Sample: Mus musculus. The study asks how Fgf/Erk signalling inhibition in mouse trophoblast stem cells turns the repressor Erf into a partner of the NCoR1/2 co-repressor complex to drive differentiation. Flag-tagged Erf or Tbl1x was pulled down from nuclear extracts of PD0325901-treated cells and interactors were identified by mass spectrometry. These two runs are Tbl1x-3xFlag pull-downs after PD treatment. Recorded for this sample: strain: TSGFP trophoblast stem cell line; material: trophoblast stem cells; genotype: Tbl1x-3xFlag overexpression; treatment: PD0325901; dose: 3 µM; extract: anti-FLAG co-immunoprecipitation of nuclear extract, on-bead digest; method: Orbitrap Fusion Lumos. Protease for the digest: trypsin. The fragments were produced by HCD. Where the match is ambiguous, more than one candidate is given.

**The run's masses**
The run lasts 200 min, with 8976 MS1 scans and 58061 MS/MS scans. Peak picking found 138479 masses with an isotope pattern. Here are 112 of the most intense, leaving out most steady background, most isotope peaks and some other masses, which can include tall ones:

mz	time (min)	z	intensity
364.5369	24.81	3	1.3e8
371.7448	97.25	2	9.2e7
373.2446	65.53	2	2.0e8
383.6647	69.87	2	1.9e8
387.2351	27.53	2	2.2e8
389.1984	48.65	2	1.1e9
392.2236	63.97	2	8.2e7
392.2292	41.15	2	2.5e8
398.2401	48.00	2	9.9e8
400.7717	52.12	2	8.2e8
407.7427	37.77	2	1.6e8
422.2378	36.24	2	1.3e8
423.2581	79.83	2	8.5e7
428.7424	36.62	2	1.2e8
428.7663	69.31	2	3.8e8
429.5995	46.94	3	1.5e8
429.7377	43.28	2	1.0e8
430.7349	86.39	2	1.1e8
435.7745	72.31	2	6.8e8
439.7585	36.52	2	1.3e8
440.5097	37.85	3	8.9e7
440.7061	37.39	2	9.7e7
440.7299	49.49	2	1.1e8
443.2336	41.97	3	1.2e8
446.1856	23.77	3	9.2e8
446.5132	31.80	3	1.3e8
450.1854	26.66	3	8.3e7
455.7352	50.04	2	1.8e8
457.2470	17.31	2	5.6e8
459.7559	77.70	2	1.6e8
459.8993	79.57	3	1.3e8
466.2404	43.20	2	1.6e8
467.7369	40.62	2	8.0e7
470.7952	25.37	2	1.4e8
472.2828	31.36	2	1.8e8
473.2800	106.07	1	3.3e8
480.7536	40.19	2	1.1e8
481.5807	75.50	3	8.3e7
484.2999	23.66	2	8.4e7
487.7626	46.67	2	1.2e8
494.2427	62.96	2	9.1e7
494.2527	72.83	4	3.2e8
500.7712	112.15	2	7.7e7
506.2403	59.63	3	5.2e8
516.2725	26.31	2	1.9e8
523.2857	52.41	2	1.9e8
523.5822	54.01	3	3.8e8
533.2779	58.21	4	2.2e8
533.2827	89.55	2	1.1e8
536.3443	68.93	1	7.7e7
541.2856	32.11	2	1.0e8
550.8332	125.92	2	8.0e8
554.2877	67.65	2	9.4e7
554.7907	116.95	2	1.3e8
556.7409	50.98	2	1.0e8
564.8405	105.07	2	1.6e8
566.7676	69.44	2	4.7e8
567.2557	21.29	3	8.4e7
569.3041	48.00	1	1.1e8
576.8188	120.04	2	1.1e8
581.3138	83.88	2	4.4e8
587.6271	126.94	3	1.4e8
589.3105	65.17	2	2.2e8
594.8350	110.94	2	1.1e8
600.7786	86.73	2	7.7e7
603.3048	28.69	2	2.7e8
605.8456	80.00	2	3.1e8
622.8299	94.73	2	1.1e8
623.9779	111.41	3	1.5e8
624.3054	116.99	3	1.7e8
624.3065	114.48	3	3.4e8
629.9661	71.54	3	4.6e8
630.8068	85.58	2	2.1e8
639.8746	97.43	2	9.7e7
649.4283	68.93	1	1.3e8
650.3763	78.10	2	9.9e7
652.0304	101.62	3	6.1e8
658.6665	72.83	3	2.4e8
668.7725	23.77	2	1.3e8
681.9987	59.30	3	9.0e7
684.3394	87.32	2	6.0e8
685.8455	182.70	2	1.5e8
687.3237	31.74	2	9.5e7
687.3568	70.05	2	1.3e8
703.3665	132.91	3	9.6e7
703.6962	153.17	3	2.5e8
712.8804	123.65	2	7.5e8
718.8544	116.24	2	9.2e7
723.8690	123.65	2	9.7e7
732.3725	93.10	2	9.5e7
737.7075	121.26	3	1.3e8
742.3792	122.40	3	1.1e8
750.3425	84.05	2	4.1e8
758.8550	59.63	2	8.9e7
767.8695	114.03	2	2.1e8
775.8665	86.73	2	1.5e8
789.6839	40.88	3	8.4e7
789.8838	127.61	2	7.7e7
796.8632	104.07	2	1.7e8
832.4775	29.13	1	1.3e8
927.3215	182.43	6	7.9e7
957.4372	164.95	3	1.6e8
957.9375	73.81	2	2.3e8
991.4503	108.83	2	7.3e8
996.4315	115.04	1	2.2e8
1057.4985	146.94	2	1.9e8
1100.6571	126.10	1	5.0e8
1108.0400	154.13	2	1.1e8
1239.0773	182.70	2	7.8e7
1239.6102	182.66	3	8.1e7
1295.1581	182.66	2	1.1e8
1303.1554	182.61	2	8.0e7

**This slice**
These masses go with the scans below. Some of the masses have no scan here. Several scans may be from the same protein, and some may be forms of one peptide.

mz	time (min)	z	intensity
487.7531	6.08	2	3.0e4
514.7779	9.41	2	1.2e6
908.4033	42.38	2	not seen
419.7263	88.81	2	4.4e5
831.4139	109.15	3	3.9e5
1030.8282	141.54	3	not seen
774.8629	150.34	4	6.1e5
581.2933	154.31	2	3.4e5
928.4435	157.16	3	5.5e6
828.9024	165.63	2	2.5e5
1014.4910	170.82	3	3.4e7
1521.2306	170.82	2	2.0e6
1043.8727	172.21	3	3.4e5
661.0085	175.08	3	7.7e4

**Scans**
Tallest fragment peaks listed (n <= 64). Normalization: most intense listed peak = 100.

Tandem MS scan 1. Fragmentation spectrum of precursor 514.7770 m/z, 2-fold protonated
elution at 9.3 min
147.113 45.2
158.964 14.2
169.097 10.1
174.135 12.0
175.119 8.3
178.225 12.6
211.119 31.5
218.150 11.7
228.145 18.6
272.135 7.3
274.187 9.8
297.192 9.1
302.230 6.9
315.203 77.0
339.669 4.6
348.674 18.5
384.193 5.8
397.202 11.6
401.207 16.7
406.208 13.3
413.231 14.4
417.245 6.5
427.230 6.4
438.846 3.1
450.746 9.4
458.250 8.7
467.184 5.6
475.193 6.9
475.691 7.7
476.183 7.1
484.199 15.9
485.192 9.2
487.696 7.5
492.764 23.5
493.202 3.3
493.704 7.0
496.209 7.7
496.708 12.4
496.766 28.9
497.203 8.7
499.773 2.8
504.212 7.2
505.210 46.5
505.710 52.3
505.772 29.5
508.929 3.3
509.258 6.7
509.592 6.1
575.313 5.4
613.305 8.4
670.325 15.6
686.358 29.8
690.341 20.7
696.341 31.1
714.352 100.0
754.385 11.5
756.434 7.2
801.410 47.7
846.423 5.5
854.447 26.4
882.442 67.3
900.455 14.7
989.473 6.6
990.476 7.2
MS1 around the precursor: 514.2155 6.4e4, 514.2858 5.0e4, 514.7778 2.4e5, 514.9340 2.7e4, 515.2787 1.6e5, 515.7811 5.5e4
Explained peaks: 714.352 (b(8)), 315.203 (y(3)), 882.442 (b(10)), 801.410 (y(9)), 147.113 (y(1)), 211.119 (b(2)-NH3), 696.341 (b(8)-H2O), 686.358 (a(8)), 505.772 (precursor-H2O(2+)), 854.447 (a(10)), 228.145 (b(2)), 348.674 (b(8)-H2O(2+)), 401.207 (y(9)(2+)), 406.208 (b(9)(2+)), 218.150 (y(2)), 397.202 (b(9)-H2O(2+)), 169.097 (internal PA), 297.192 (y(3)-H2O), 613.305 (b(7))
Hits:
1. ARPGSGSTPAK, 0.98

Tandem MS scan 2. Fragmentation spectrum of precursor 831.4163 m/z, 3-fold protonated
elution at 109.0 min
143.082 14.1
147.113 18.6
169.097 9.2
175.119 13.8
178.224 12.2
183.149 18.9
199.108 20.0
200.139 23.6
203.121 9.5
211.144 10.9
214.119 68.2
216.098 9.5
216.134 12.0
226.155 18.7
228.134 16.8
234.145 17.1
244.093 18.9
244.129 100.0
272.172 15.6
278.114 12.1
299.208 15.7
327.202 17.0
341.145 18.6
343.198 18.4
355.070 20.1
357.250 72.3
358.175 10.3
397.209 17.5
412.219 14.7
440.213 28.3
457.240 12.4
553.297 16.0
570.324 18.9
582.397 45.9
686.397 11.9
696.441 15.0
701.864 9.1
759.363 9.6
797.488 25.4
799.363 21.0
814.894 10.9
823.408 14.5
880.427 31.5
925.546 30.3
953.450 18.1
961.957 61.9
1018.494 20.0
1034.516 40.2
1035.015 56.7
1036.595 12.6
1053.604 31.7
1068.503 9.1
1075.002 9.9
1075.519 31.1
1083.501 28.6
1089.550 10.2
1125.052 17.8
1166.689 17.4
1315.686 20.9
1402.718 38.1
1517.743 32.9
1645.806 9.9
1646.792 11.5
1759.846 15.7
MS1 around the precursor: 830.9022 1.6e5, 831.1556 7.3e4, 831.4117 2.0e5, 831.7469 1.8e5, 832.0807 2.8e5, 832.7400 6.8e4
Explained peaks: 244.129 (b(3)), 357.250 (y(3)), 214.119 (internal VN), 961.957 (y(16)(2+)), 582.397 (y(5)), 1402.718 (y(12)), 1517.743 (y(13)), 1053.604 (y(9)), 880.427 (y(15)(2+)), 1075.519 (y(18)(2+)), 925.546 (y(8)), 440.213 (b(5)-NH3), 797.488 (y(7)), 200.139 (internal NI-CO), 1315.686 (y(11)), 1018.494 (y(17)(2+)), 183.149 (internal PI-CO), 570.324 (b(6)), 244.093 (internal QD), 226.155 (internal PK), 147.113 (y(1)), 343.198 (b(4)), 953.450 (y(16)-NH3(2+)), 1125.052 (y(19)(2+)), 1166.689 (y(10)), 327.202 (internal VNI), 228.134 (internal NI), 553.297 (b(6)-NH3), 1759.846 (y(15)), 696.441 (y(6)), 823.408 (y(14)(2+)), 457.240 (b(5)), 278.114 (internal YN), 216.134 (a(3)), 211.144 (internal PI), 814.894 (y(14)-NH3(2+)), 358.175 (internal QQT), 1645.806 (y(14)), 216.098 (internal TN), 1068.503 (b(19)(2+)), 701.864 (y(12)(2+))
Hits:
1. SGVVNIYNQDSC(mmts)LQQTNPKPIK, 0.99

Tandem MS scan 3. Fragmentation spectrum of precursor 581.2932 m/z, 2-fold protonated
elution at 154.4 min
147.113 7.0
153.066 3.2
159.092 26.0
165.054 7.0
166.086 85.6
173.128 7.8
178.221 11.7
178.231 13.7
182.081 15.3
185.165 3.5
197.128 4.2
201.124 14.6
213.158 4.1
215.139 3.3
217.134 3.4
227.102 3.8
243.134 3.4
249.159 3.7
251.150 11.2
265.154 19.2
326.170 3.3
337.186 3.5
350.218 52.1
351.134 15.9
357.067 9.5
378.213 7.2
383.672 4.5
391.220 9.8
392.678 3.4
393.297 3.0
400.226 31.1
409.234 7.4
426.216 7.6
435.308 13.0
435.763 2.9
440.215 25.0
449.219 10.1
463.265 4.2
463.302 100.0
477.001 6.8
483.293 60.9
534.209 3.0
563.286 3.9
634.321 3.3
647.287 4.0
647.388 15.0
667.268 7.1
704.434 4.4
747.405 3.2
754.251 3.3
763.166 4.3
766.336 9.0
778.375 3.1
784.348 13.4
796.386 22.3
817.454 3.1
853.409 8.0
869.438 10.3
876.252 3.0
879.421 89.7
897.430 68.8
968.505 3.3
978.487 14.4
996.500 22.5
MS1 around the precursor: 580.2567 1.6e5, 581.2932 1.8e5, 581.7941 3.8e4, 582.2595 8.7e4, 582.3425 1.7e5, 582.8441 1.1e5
Explained peaks: 463.302 (b(4)), 879.421 (b(8)-H2O), 166.086 (y(1)), 897.430 (b(8)), 350.218 (b(3)), 440.215 (b(8)-H2O(2+)), 996.500 (b(9)), 796.386 (b(7)), 265.154 (y(2)), 647.388 (b(6)), 201.124 (internal TV), 978.487 (b(9)-H2O), 435.308 (a(4)), 251.150 (internal HL), 869.438 (a(8)), 449.219 (b(8)(2+)), 173.128 (internal TV-CO), 213.158 (b(2)), 185.165 (a(2)), 968.505 (a(9)), 778.375 (b(7)-H2O), 534.209 (internal PSC(mmts)TV)
Hits:
1. LVHLPSC(mmts)TVF, 0.99

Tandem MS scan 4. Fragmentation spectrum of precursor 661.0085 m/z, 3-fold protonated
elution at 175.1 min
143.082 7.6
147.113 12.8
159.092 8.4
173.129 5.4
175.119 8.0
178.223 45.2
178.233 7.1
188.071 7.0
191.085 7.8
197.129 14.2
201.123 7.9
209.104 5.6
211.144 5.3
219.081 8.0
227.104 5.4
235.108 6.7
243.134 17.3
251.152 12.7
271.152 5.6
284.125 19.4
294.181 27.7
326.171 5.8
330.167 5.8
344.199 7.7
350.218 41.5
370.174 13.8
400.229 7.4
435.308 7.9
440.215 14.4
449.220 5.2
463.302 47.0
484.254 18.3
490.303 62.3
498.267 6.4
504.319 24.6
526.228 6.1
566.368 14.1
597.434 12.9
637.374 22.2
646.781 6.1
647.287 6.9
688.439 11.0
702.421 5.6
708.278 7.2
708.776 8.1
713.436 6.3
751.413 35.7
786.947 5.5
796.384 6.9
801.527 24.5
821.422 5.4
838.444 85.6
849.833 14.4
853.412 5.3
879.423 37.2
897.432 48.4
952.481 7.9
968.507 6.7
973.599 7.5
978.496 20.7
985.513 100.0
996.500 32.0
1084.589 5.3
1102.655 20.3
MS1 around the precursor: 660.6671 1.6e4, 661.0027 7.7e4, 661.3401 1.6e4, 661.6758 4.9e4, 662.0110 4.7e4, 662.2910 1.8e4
Relative to scan 3, this peptide measures about 819.43 Da heavier. The peaks in common include scan 3's b(3), b(4), b(7), b(8), b(8)(2+) and b(9). Shifted by that mass: that scan's y(1) to 985.513 (y(8) here), y(2) to 1084.589 (y(9) here).
Explained peaks: 985.513 (y(8)), 838.444 (y(7)), 490.303 (y(4)), 897.432 (b(8)), 463.302 (b(4)), 350.218 (b(3)), 879.423 (b(8)-H2O), 751.413 (y(6)), 996.500 (b(9)), 294.181 (y(2)), 637.374 (y(5)), 978.496 (b(9)-H2O), 484.254 (y(8)-H2O(2+)), 440.215 (b(8)-H2O(2+)), 197.129 (y(3)(2+)), 147.113 (y(1)), 251.152 (internal HL), 201.123 (internal TV), 435.308 (a(4)), 344.199 (internal FPV), 796.384 (b(7)), 968.507 (a(9)), 235.108 (internal FS), 821.422 (y(7)-NH3), 173.129 (internal TV-CO), 211.144 (internal LP), 1084.589 (y(9)), 449.220 (b(8)(2+))
Hits:
1. LVHLPSC(mmts)TVFSNFPVFK, 0.99

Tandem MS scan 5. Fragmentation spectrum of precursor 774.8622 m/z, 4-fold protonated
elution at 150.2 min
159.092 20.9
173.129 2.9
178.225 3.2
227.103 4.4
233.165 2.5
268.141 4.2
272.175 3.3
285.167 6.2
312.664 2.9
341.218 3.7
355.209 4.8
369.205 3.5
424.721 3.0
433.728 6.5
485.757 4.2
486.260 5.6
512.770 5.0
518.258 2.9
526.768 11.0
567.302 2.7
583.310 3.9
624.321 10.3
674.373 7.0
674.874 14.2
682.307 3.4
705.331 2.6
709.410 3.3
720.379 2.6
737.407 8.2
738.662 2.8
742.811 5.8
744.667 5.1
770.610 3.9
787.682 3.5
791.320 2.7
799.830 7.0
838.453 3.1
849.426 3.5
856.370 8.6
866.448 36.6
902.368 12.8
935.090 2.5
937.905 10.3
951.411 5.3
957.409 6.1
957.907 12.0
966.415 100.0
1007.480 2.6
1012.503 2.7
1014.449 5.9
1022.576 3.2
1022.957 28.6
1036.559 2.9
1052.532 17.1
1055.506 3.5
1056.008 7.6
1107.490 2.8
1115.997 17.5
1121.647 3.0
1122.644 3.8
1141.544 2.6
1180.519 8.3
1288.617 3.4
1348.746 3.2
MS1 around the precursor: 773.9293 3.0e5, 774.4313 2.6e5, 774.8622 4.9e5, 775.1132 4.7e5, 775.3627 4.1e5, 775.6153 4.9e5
Explained peaks: 966.415 (y(17)(2+)), 866.448 (b(8)), 1022.957 (y(18)(2+)), 159.092 (immonium W), 1115.997 (y(19)(2+)), 1052.532 (b(9)), 957.907 (y(17)-NH3(2+)), 526.768 (b(9)(2+)), 624.321 (b(6)), 937.905 (y(16)(2+)), 1180.519 (y(20)(2+)), 737.407 (b(7)), 433.728 (b(8)(2+)), 285.167 (b(2)), 957.409 (y(17)-H2O(2+)), 1014.449 (y(18)-NH3(2+)), 268.141 (b(2)-NH3), 770.610 (precursor-NH3(4+)), 583.310 (b(10)(2+)), 369.205 (b(7)(2+)), 849.426 (b(8)-NH3), 682.307 (y(18)(3+)), 709.410 (a(7)), 838.453 (b(15)(2+)), 424.721 (b(8)-H2O(2+)), 518.258 (b(9)-NH3(2+)), 312.664 (b(6)(2+)), 1107.490 (y(19)-NH3(2+)), 567.302 (b(5)), 720.379 (b(7)-NH3), 935.090 (b(25)(3+))
Hits:
1. QRPGQGLEWIGRIAP(ox)GSGSTYYNEMFK with a calcium ion in place of two protons (+37.947 Da); the site is not settled, 0.30
2. QRPGQGLEWIGRIAPGSGSTYYNEM(ox)FK and a calcium ion in place of two protons (+37.947 Da), position not fixed by the fragments, 0.10
3. none of these, 0.60

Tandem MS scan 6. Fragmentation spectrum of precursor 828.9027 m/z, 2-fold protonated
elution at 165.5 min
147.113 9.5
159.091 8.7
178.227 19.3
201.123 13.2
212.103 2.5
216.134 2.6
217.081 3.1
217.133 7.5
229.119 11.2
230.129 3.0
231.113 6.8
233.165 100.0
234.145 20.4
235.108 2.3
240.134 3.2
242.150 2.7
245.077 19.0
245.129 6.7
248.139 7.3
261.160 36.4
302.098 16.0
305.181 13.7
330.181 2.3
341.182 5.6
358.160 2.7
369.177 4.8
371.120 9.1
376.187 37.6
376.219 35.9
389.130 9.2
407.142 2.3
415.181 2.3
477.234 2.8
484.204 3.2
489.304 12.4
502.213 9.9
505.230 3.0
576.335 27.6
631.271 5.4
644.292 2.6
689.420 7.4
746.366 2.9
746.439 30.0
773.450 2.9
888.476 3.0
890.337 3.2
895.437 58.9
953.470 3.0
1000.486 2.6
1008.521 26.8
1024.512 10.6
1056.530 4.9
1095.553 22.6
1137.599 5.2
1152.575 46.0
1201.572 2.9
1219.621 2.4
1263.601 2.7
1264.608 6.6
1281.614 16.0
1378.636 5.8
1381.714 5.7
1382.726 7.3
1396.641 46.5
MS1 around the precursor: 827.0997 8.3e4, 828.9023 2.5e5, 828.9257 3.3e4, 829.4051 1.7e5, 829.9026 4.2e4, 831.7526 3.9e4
Explained peaks: 233.165 (a(2)), 895.437 (y(9)), 1396.641 (y(14)), 1152.575 (y(12)), 376.187 (b(3)), 261.160 (b(2)), 376.219 (y(4)), 746.439 (y(8)), 576.335 (y(6)), 1008.521 (y(10)), 1095.553 (y(11)), 234.145 (y(2)), 245.077 (internal DE), 302.098 (internal DEG), 1281.614 (y(13)), 305.181 (y(3)), 201.123 (internal SL), 489.304 (y(5)), 229.119 (internal LD), 147.113 (y(1)), 389.130 (internal DEGS), 689.420 (y(7)), 1378.636 (y(14)-H2O), 631.271 (b(6)-H2O), 217.081 (internal DE-CO), 505.230 (b(4)), 746.366 (y(15)-H2O(2+)), 477.234 (a(4)), 358.160 (internal LDE), 1263.601 (y(13)-H2O), 216.134 (y(2)-H2O), 407.142 (internal GSLC(mmts)), 415.181 (internal LDEG)
Hits:
1. FLDEGSLC(mmts)GLSIAASK, 0.99

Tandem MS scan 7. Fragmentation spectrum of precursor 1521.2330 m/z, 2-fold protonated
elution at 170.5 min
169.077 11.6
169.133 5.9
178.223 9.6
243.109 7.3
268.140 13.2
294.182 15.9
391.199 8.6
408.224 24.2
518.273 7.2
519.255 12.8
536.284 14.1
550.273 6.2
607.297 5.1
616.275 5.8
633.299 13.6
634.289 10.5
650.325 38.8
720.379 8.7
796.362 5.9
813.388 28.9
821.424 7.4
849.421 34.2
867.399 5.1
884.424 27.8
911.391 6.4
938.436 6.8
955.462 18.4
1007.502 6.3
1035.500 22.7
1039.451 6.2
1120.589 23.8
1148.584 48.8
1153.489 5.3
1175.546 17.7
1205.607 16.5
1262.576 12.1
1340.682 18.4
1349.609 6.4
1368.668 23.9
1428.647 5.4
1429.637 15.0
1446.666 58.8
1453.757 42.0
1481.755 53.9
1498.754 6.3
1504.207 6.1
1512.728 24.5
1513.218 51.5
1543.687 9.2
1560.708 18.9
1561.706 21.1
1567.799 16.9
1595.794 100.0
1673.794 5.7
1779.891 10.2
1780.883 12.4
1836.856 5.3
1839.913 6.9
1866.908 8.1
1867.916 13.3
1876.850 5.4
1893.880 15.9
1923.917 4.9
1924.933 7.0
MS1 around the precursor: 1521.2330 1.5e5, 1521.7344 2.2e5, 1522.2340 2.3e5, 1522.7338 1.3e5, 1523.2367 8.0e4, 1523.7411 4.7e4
Explained peaks: 1513.218 (precursor-NH3(2+) isotope), 1148.584 (b(10)), 849.421 (b(8)), 1512.728 (precursor-NH3(2+)), 1120.589 (a(10)), 1035.500 (b(9)), 1205.607 (b(11)), 1893.880 (y(17)), 294.182 (y(2)), 268.140 (b(2)), 720.379 (b(7)), 821.424 (a(8)), 243.109 (internal GQG), 938.436 (y(17)-H2O(2+)), 1007.502 (a(9)), 550.273 (b(5)), 1876.850 (y(17)-NH3), 1836.856 (y(16)), 607.297 (b(6))
Hits:
1. (pyro)-QRPGQGLEWIGRIAPGSGSTYYNEM(ox)FK, 0.90

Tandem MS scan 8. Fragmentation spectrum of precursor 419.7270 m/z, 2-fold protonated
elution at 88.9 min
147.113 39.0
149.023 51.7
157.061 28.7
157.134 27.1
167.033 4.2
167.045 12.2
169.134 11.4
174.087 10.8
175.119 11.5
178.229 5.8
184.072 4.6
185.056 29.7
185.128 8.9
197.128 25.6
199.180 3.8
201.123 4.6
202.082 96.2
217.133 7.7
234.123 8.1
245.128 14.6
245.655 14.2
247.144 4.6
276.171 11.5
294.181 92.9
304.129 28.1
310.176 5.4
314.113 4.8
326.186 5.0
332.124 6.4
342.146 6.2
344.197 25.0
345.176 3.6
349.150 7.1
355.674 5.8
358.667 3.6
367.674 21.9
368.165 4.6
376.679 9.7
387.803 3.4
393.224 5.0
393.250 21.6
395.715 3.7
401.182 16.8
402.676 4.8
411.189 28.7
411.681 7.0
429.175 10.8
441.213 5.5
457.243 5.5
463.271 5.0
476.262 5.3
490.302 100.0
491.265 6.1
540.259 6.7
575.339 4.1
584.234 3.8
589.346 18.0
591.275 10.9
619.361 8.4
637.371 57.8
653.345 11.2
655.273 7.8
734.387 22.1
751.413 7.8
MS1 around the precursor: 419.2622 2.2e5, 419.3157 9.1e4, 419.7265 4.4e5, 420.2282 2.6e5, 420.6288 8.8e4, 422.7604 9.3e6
Relative to scan 4, the neutral mass is about 1142.56 Da lighter. Recurring here: that scan's y(1), y(2), y(4), y(5) and y(6).
Explained peaks: 490.302 (y(4)), 202.082 (b(2)), 294.181 (y(2)), 637.371 (y(5)), 147.113 (y(1)), 185.056 (b(2)-NH3), 197.128 (internal PV), 344.197 (internal FPV), 734.387 (y(6)-NH3), 393.250 (y(3)), 245.128 (internal FP), 245.655 (y(4)(2+)), 276.171 (y(2)-H2O), 169.134 (internal PV-CO), 174.087 (a(2)), 429.175 (b(4)-NH3), 751.413 (y(6)), 217.133 (internal FP-CO), 349.150 (b(3)), 332.124 (b(3)-NH3), 491.265 (internal FPVF), 184.072 (b(2)-H2O), 247.144 (internal VF)
Hits:
1. SNFPVFK, 0.99

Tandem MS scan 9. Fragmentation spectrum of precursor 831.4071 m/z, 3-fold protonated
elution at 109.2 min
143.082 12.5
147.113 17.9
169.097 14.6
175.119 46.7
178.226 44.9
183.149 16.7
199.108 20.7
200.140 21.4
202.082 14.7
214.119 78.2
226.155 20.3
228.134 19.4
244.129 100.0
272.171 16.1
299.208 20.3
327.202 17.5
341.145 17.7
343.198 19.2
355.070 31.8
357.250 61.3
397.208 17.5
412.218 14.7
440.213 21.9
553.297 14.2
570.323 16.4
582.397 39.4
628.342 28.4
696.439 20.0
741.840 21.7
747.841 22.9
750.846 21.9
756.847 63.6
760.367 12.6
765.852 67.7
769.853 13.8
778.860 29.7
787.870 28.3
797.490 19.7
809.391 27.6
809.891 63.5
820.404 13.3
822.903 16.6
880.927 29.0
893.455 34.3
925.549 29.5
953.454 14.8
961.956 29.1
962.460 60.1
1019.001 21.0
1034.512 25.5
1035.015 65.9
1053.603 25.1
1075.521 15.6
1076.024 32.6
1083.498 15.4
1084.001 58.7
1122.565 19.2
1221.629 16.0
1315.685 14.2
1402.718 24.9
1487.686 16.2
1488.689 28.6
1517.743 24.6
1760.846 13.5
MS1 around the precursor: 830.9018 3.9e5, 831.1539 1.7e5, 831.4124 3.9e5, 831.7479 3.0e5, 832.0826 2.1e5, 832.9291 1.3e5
The same precursor as scan 2 and at about the same time. Recurring here: that scan's y(7), y(8), y(9), y(11), y(12), y(13), y(16)(2+) and y(18)(2+).
Explained peaks: 244.129 (b(3)), 357.250 (y(3)), 962.460 (y(16)(2+) isotope), 582.397 (y(5)), 1076.024 (y(18)(2+) isotope), 925.549 (y(8)), 961.956 (y(16)(2+)), 1053.603 (y(9)), 1402.718 (y(12)), 1517.743 (y(13)), 440.213 (b(5)-NH3), 696.439 (y(6)), 797.490 (y(7)), 343.198 (b(4)), 147.113 (y(1)), 327.202 (internal VNI), 570.323 (b(6)), 1075.521 (y(18)(2+)), 953.454 (y(16)-NH3(2+)), 553.297 (b(6)-NH3), 1315.685 (y(11))
Hits:
1. SGVVNIYNQDSC(mmts)LQQTNPKPIK, 0.90

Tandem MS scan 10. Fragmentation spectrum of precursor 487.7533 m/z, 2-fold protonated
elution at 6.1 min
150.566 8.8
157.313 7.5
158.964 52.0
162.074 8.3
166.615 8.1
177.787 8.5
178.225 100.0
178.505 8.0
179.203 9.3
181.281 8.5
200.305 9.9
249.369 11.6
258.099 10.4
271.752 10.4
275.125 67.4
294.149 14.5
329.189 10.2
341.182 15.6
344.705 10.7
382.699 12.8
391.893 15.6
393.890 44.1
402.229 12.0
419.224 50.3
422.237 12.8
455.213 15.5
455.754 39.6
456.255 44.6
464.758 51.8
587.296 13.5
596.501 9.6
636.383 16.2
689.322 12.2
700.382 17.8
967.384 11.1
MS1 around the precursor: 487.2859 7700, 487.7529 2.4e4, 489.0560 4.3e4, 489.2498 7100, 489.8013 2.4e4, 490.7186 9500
Explained peaks: 275.125 (b(2)), 419.224 (y(7)(2+)), 456.255 (precursor-CH4SO(2+) isotope), 455.754 (precursor-CH4SO(2+)), 700.382 (y(6)), 636.383 (y(6)-CH4SO), 341.182 (b(6)(2+)), 294.149 (y(2)), 587.296 (y(5))
Hits:
1. HHLVGHM(ox)K, 0.75
2. none of these, 0.25

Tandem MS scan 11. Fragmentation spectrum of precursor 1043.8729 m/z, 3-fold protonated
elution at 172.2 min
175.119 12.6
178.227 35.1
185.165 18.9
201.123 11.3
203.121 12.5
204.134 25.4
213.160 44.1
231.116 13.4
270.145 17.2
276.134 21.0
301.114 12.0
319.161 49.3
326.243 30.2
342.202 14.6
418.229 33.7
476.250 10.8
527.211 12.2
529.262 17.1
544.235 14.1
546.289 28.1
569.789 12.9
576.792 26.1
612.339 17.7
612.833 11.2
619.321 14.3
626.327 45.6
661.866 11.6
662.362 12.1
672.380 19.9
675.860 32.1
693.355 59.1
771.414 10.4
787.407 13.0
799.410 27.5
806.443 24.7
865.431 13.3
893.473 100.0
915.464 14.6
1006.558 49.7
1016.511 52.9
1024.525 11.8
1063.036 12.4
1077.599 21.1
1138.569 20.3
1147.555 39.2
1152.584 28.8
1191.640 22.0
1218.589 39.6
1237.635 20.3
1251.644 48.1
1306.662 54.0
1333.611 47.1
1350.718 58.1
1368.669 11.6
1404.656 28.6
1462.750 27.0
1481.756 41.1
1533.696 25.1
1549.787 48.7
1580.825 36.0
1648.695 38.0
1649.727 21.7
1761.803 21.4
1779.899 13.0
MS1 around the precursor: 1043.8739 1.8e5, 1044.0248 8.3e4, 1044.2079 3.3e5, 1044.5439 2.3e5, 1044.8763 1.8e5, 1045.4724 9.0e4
Explained peaks: 893.473 (y(8)), 693.355 (y(6)), 1350.718 (b(13)), 1306.662 (y(12)), 1006.558 (y(9)), 319.161 (y(3)), 1549.787 (y(15)), 1251.644 (b(12)), 626.327 (b(12)(2+)), 1481.756 (b(14)), 1580.825 (b(15)), 418.229 (y(4)), 675.860 (b(13)(2+)), 1152.584 (b(11)), 546.289 (y(5)), 799.410 (b(7)), 1462.750 (y(14)), 576.792 (b(11)(2+)), 204.134 (y(2)), 806.443 (y(7)), 1191.640 (y(11)), 1077.599 (y(10)), 276.134 (internal QF), 270.145 (b(3)-H2O), 529.262 (y(5)-NH3), 231.116 (internal VM), 1779.899 (y(17)), 203.121 (internal VM-CO), 301.114 (internal DNA), 1024.525 (b(10)), 201.123 (b(2)), 476.250 (internal SLFQ), 771.414 (a(7))
Hits:
1. ISSVQFHPGAQVVMVSGVDNAISLFQVDGK, 0.99
Further peaks fit a co-eluting peptide: LVILDEADAMTQDAQNALR, 2+, precursor 1044.03. Ions: 175.119 (y(1)), 213.160 (b(2)), 326.243 (b(3)), 672.380 (y(6)), 787.407 (y(7)), 915.464 (y(8)), 1016.511 (y(9)), 1147.555 (y(10)), 1218.589 (y(11)), 1333.611 (y(12)), 1404.656 (y(13)), 1533.696 (y(14)), 1761.803 (y(16))

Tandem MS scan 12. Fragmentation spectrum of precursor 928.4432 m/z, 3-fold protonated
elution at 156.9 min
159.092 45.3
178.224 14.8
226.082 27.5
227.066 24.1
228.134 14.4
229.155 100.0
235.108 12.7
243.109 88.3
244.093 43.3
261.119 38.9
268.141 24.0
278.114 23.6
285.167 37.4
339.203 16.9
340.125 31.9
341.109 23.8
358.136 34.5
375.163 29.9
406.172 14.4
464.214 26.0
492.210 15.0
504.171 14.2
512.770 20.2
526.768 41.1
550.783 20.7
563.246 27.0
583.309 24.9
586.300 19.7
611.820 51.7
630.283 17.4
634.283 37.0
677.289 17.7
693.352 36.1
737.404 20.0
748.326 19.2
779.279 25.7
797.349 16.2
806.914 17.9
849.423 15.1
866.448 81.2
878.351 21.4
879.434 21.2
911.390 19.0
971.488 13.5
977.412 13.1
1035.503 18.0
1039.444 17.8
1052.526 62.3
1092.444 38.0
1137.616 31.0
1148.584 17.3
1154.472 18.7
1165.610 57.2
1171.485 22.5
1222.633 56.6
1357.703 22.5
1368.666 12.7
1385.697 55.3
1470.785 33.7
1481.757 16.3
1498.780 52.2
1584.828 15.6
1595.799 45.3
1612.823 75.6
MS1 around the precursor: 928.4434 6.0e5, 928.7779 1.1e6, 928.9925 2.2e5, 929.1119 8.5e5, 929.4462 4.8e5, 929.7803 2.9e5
Explained peaks: 243.109 (internal GQG), 866.448 (b(8)), 1052.526 (b(9)), 1165.610 (b(10)), 1222.633 (b(11)), 611.820 (b(11)(2+)), 159.092 (immonium W), 526.768 (b(9)(2+)), 285.167 (b(2)), 1137.616 (a(10)), 583.309 (b(10)(2+)), 268.141 (b(2)-NH3), 737.404 (b(7)), 1035.503 (b(9)-NH3), 1148.584 (b(10)-NH3), 849.423 (b(8)-NH3)
Hits:
1. QRPGQGLEWIGRIAP(ox)GSGSTYYNEM, 0.70
2. QRPGQGLEWIGRIAPGSGSTYYNEM(ox), 0.05
3. none of these, 0.25

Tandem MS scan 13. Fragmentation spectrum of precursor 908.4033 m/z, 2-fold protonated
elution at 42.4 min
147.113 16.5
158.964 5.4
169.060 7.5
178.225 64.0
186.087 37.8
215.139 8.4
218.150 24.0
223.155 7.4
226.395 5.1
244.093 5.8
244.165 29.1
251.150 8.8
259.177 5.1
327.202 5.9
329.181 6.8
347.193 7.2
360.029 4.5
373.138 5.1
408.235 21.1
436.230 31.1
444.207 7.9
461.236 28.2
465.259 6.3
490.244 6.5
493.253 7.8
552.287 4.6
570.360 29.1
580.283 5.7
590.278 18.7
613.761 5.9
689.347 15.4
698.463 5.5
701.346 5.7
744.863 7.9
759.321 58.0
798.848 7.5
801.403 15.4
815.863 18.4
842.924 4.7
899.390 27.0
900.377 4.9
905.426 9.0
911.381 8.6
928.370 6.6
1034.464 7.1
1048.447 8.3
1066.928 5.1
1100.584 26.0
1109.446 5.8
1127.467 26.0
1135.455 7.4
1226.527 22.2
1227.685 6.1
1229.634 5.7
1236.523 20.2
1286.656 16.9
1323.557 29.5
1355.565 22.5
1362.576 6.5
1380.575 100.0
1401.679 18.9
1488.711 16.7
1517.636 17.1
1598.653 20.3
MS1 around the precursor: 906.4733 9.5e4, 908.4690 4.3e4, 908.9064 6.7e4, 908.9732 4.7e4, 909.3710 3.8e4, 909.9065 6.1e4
Explained peaks: 1380.575 (y(13)), 759.321 (y(14)(2+)), 186.087 (b(2)), 436.230 (b(4)), 1323.557 (y(12)), 461.236 (y(4)), 899.390 (precursor-H2O(2+)), 1127.467 (b(11)), 218.150 (y(2)), 1355.565 (b(13)), 1226.527 (b(12)), 408.235 (a(4)), 1598.653 (b(15)), 1236.523 (y(11)), 590.278 (y(5)), 815.863 (y(15)(2+)), 1517.636 (y(14)), 147.113 (y(1)), 689.347 (y(6)), 905.426 (y(8)), 251.150 (internal LH), 911.381 (b(9)), 444.207 (y(4)-NH3), 493.253 (b(5)), 169.060 (b(2)-NH3), 223.155 (internal LH-CO), 347.193 (y(3)), 1034.464 (y(9)), 329.181 (y(3)-H2O), 1362.576 (y(13)-H2O), 465.259 (a(5)), 244.093 (internal EN), 1109.446 (b(11)-H2O), 580.283 (b(6)), 373.138 (internal ENE), 552.287 (a(6))
Hits:
1. GQLHGSSDESEVENEAK, 0.99

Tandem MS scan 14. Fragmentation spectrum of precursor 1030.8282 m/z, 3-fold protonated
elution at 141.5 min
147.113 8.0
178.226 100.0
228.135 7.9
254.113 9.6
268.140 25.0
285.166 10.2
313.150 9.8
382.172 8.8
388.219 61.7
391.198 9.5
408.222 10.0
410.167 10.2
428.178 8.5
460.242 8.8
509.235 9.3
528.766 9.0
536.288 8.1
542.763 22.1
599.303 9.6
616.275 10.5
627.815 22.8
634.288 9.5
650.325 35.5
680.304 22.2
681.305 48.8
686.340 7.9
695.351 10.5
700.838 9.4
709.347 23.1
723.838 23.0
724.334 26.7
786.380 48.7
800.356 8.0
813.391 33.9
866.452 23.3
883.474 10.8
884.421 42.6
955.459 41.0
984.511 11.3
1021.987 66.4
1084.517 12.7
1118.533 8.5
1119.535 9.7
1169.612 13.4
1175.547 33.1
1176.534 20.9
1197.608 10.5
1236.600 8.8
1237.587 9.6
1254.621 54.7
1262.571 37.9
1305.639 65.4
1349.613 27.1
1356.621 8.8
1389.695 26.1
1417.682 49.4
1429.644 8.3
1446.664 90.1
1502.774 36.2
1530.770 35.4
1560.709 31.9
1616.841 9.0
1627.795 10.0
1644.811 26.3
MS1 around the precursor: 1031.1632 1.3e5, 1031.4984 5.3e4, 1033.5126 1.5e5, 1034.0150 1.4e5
Explained peaks: 1254.621 (b(11)), 268.140 (b(2)-NH3), 866.452 (b(8)), 627.815 (b(11)(2+)), 542.763 (b(9)(2+)), 1169.612 (a(10)), 1084.517 (b(9)), 1197.608 (b(10)), 285.166 (b(2)), 1237.587 (b(11)-NH3), 599.303 (b(10)(2+)), 1236.600 (b(11)-H2O), 147.113 (y(1))
Hits:
1. QRPGQGLEW(diox)IGRIAPGSGSTYYNEM(ox)FK, 0.30
2. QRPGQGLEW(diox)IGRIAP(ox)GSGSTYYNEMFK, 0.10
3. none of these, 0.60

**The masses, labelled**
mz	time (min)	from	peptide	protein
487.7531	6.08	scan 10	HHLVGHM(ox)K (uncertain)	Zbtb43, if the peptide is right
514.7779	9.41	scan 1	ARPGSGSTPAK	Utp18
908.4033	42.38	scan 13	GQLHGSSDESEVENEAK	Utp18
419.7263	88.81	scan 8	SNFPVFK	Utp18
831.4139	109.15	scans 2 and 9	SGVVNIYNQDSC(mmts)LQQTNPKPIK	Utp18
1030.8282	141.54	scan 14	QRPGQGLEW(diox)IGRIAPGSGSTYYNEM(ox)FK (only a guess)	IgM heavy chain variable region (K7TRE7), if the peptide is right
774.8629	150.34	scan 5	QRPGQGLEWIGRIAP(ox)GSGSTYYNEMFK with a calcium ion in place of two protons (+37.947 Da); the site is not settled (only a guess)	IgM heavy chain variable region (K7TRE7), if the peptide is right
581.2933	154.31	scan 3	LVHLPSC(mmts)TVF	Utp18
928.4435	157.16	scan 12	QRPGQGLEWIGRIAP(ox)GSGSTYYNEM (uncertain)	IgM heavy chain variable region (K7TRE7), if the peptide is right
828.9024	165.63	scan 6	FLDEGSLC(mmts)GLSIAASK	Utp18
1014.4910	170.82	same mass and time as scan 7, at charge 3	(pyro)-QRPGQGLEWIGRIAPGSGSTYYNEM(ox)FK	IgM heavy chain variable region (K7TRE7)
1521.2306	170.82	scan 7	(pyro)-QRPGQGLEWIGRIAPGSGSTYYNEM(ox)FK	IgM heavy chain variable region (K7TRE7)
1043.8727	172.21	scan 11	ISSVQFHPGAQVVMVSGVDNAISLFQVDGK	Utp18
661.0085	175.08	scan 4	LVHLPSC(mmts)TVFSNFPVFK	Utp18

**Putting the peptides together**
- Scans 1, 2, 3, 4, 6, 8, 9, 11 and 13: 8 peptides of U3 small nucleolar RNA-associated protein 18 homolog (Utp18, Q5SSI6). These scans cover residues 23-33, 109-125, 250-279, 416-431, 442-463 and 497-513 of its 552 residues.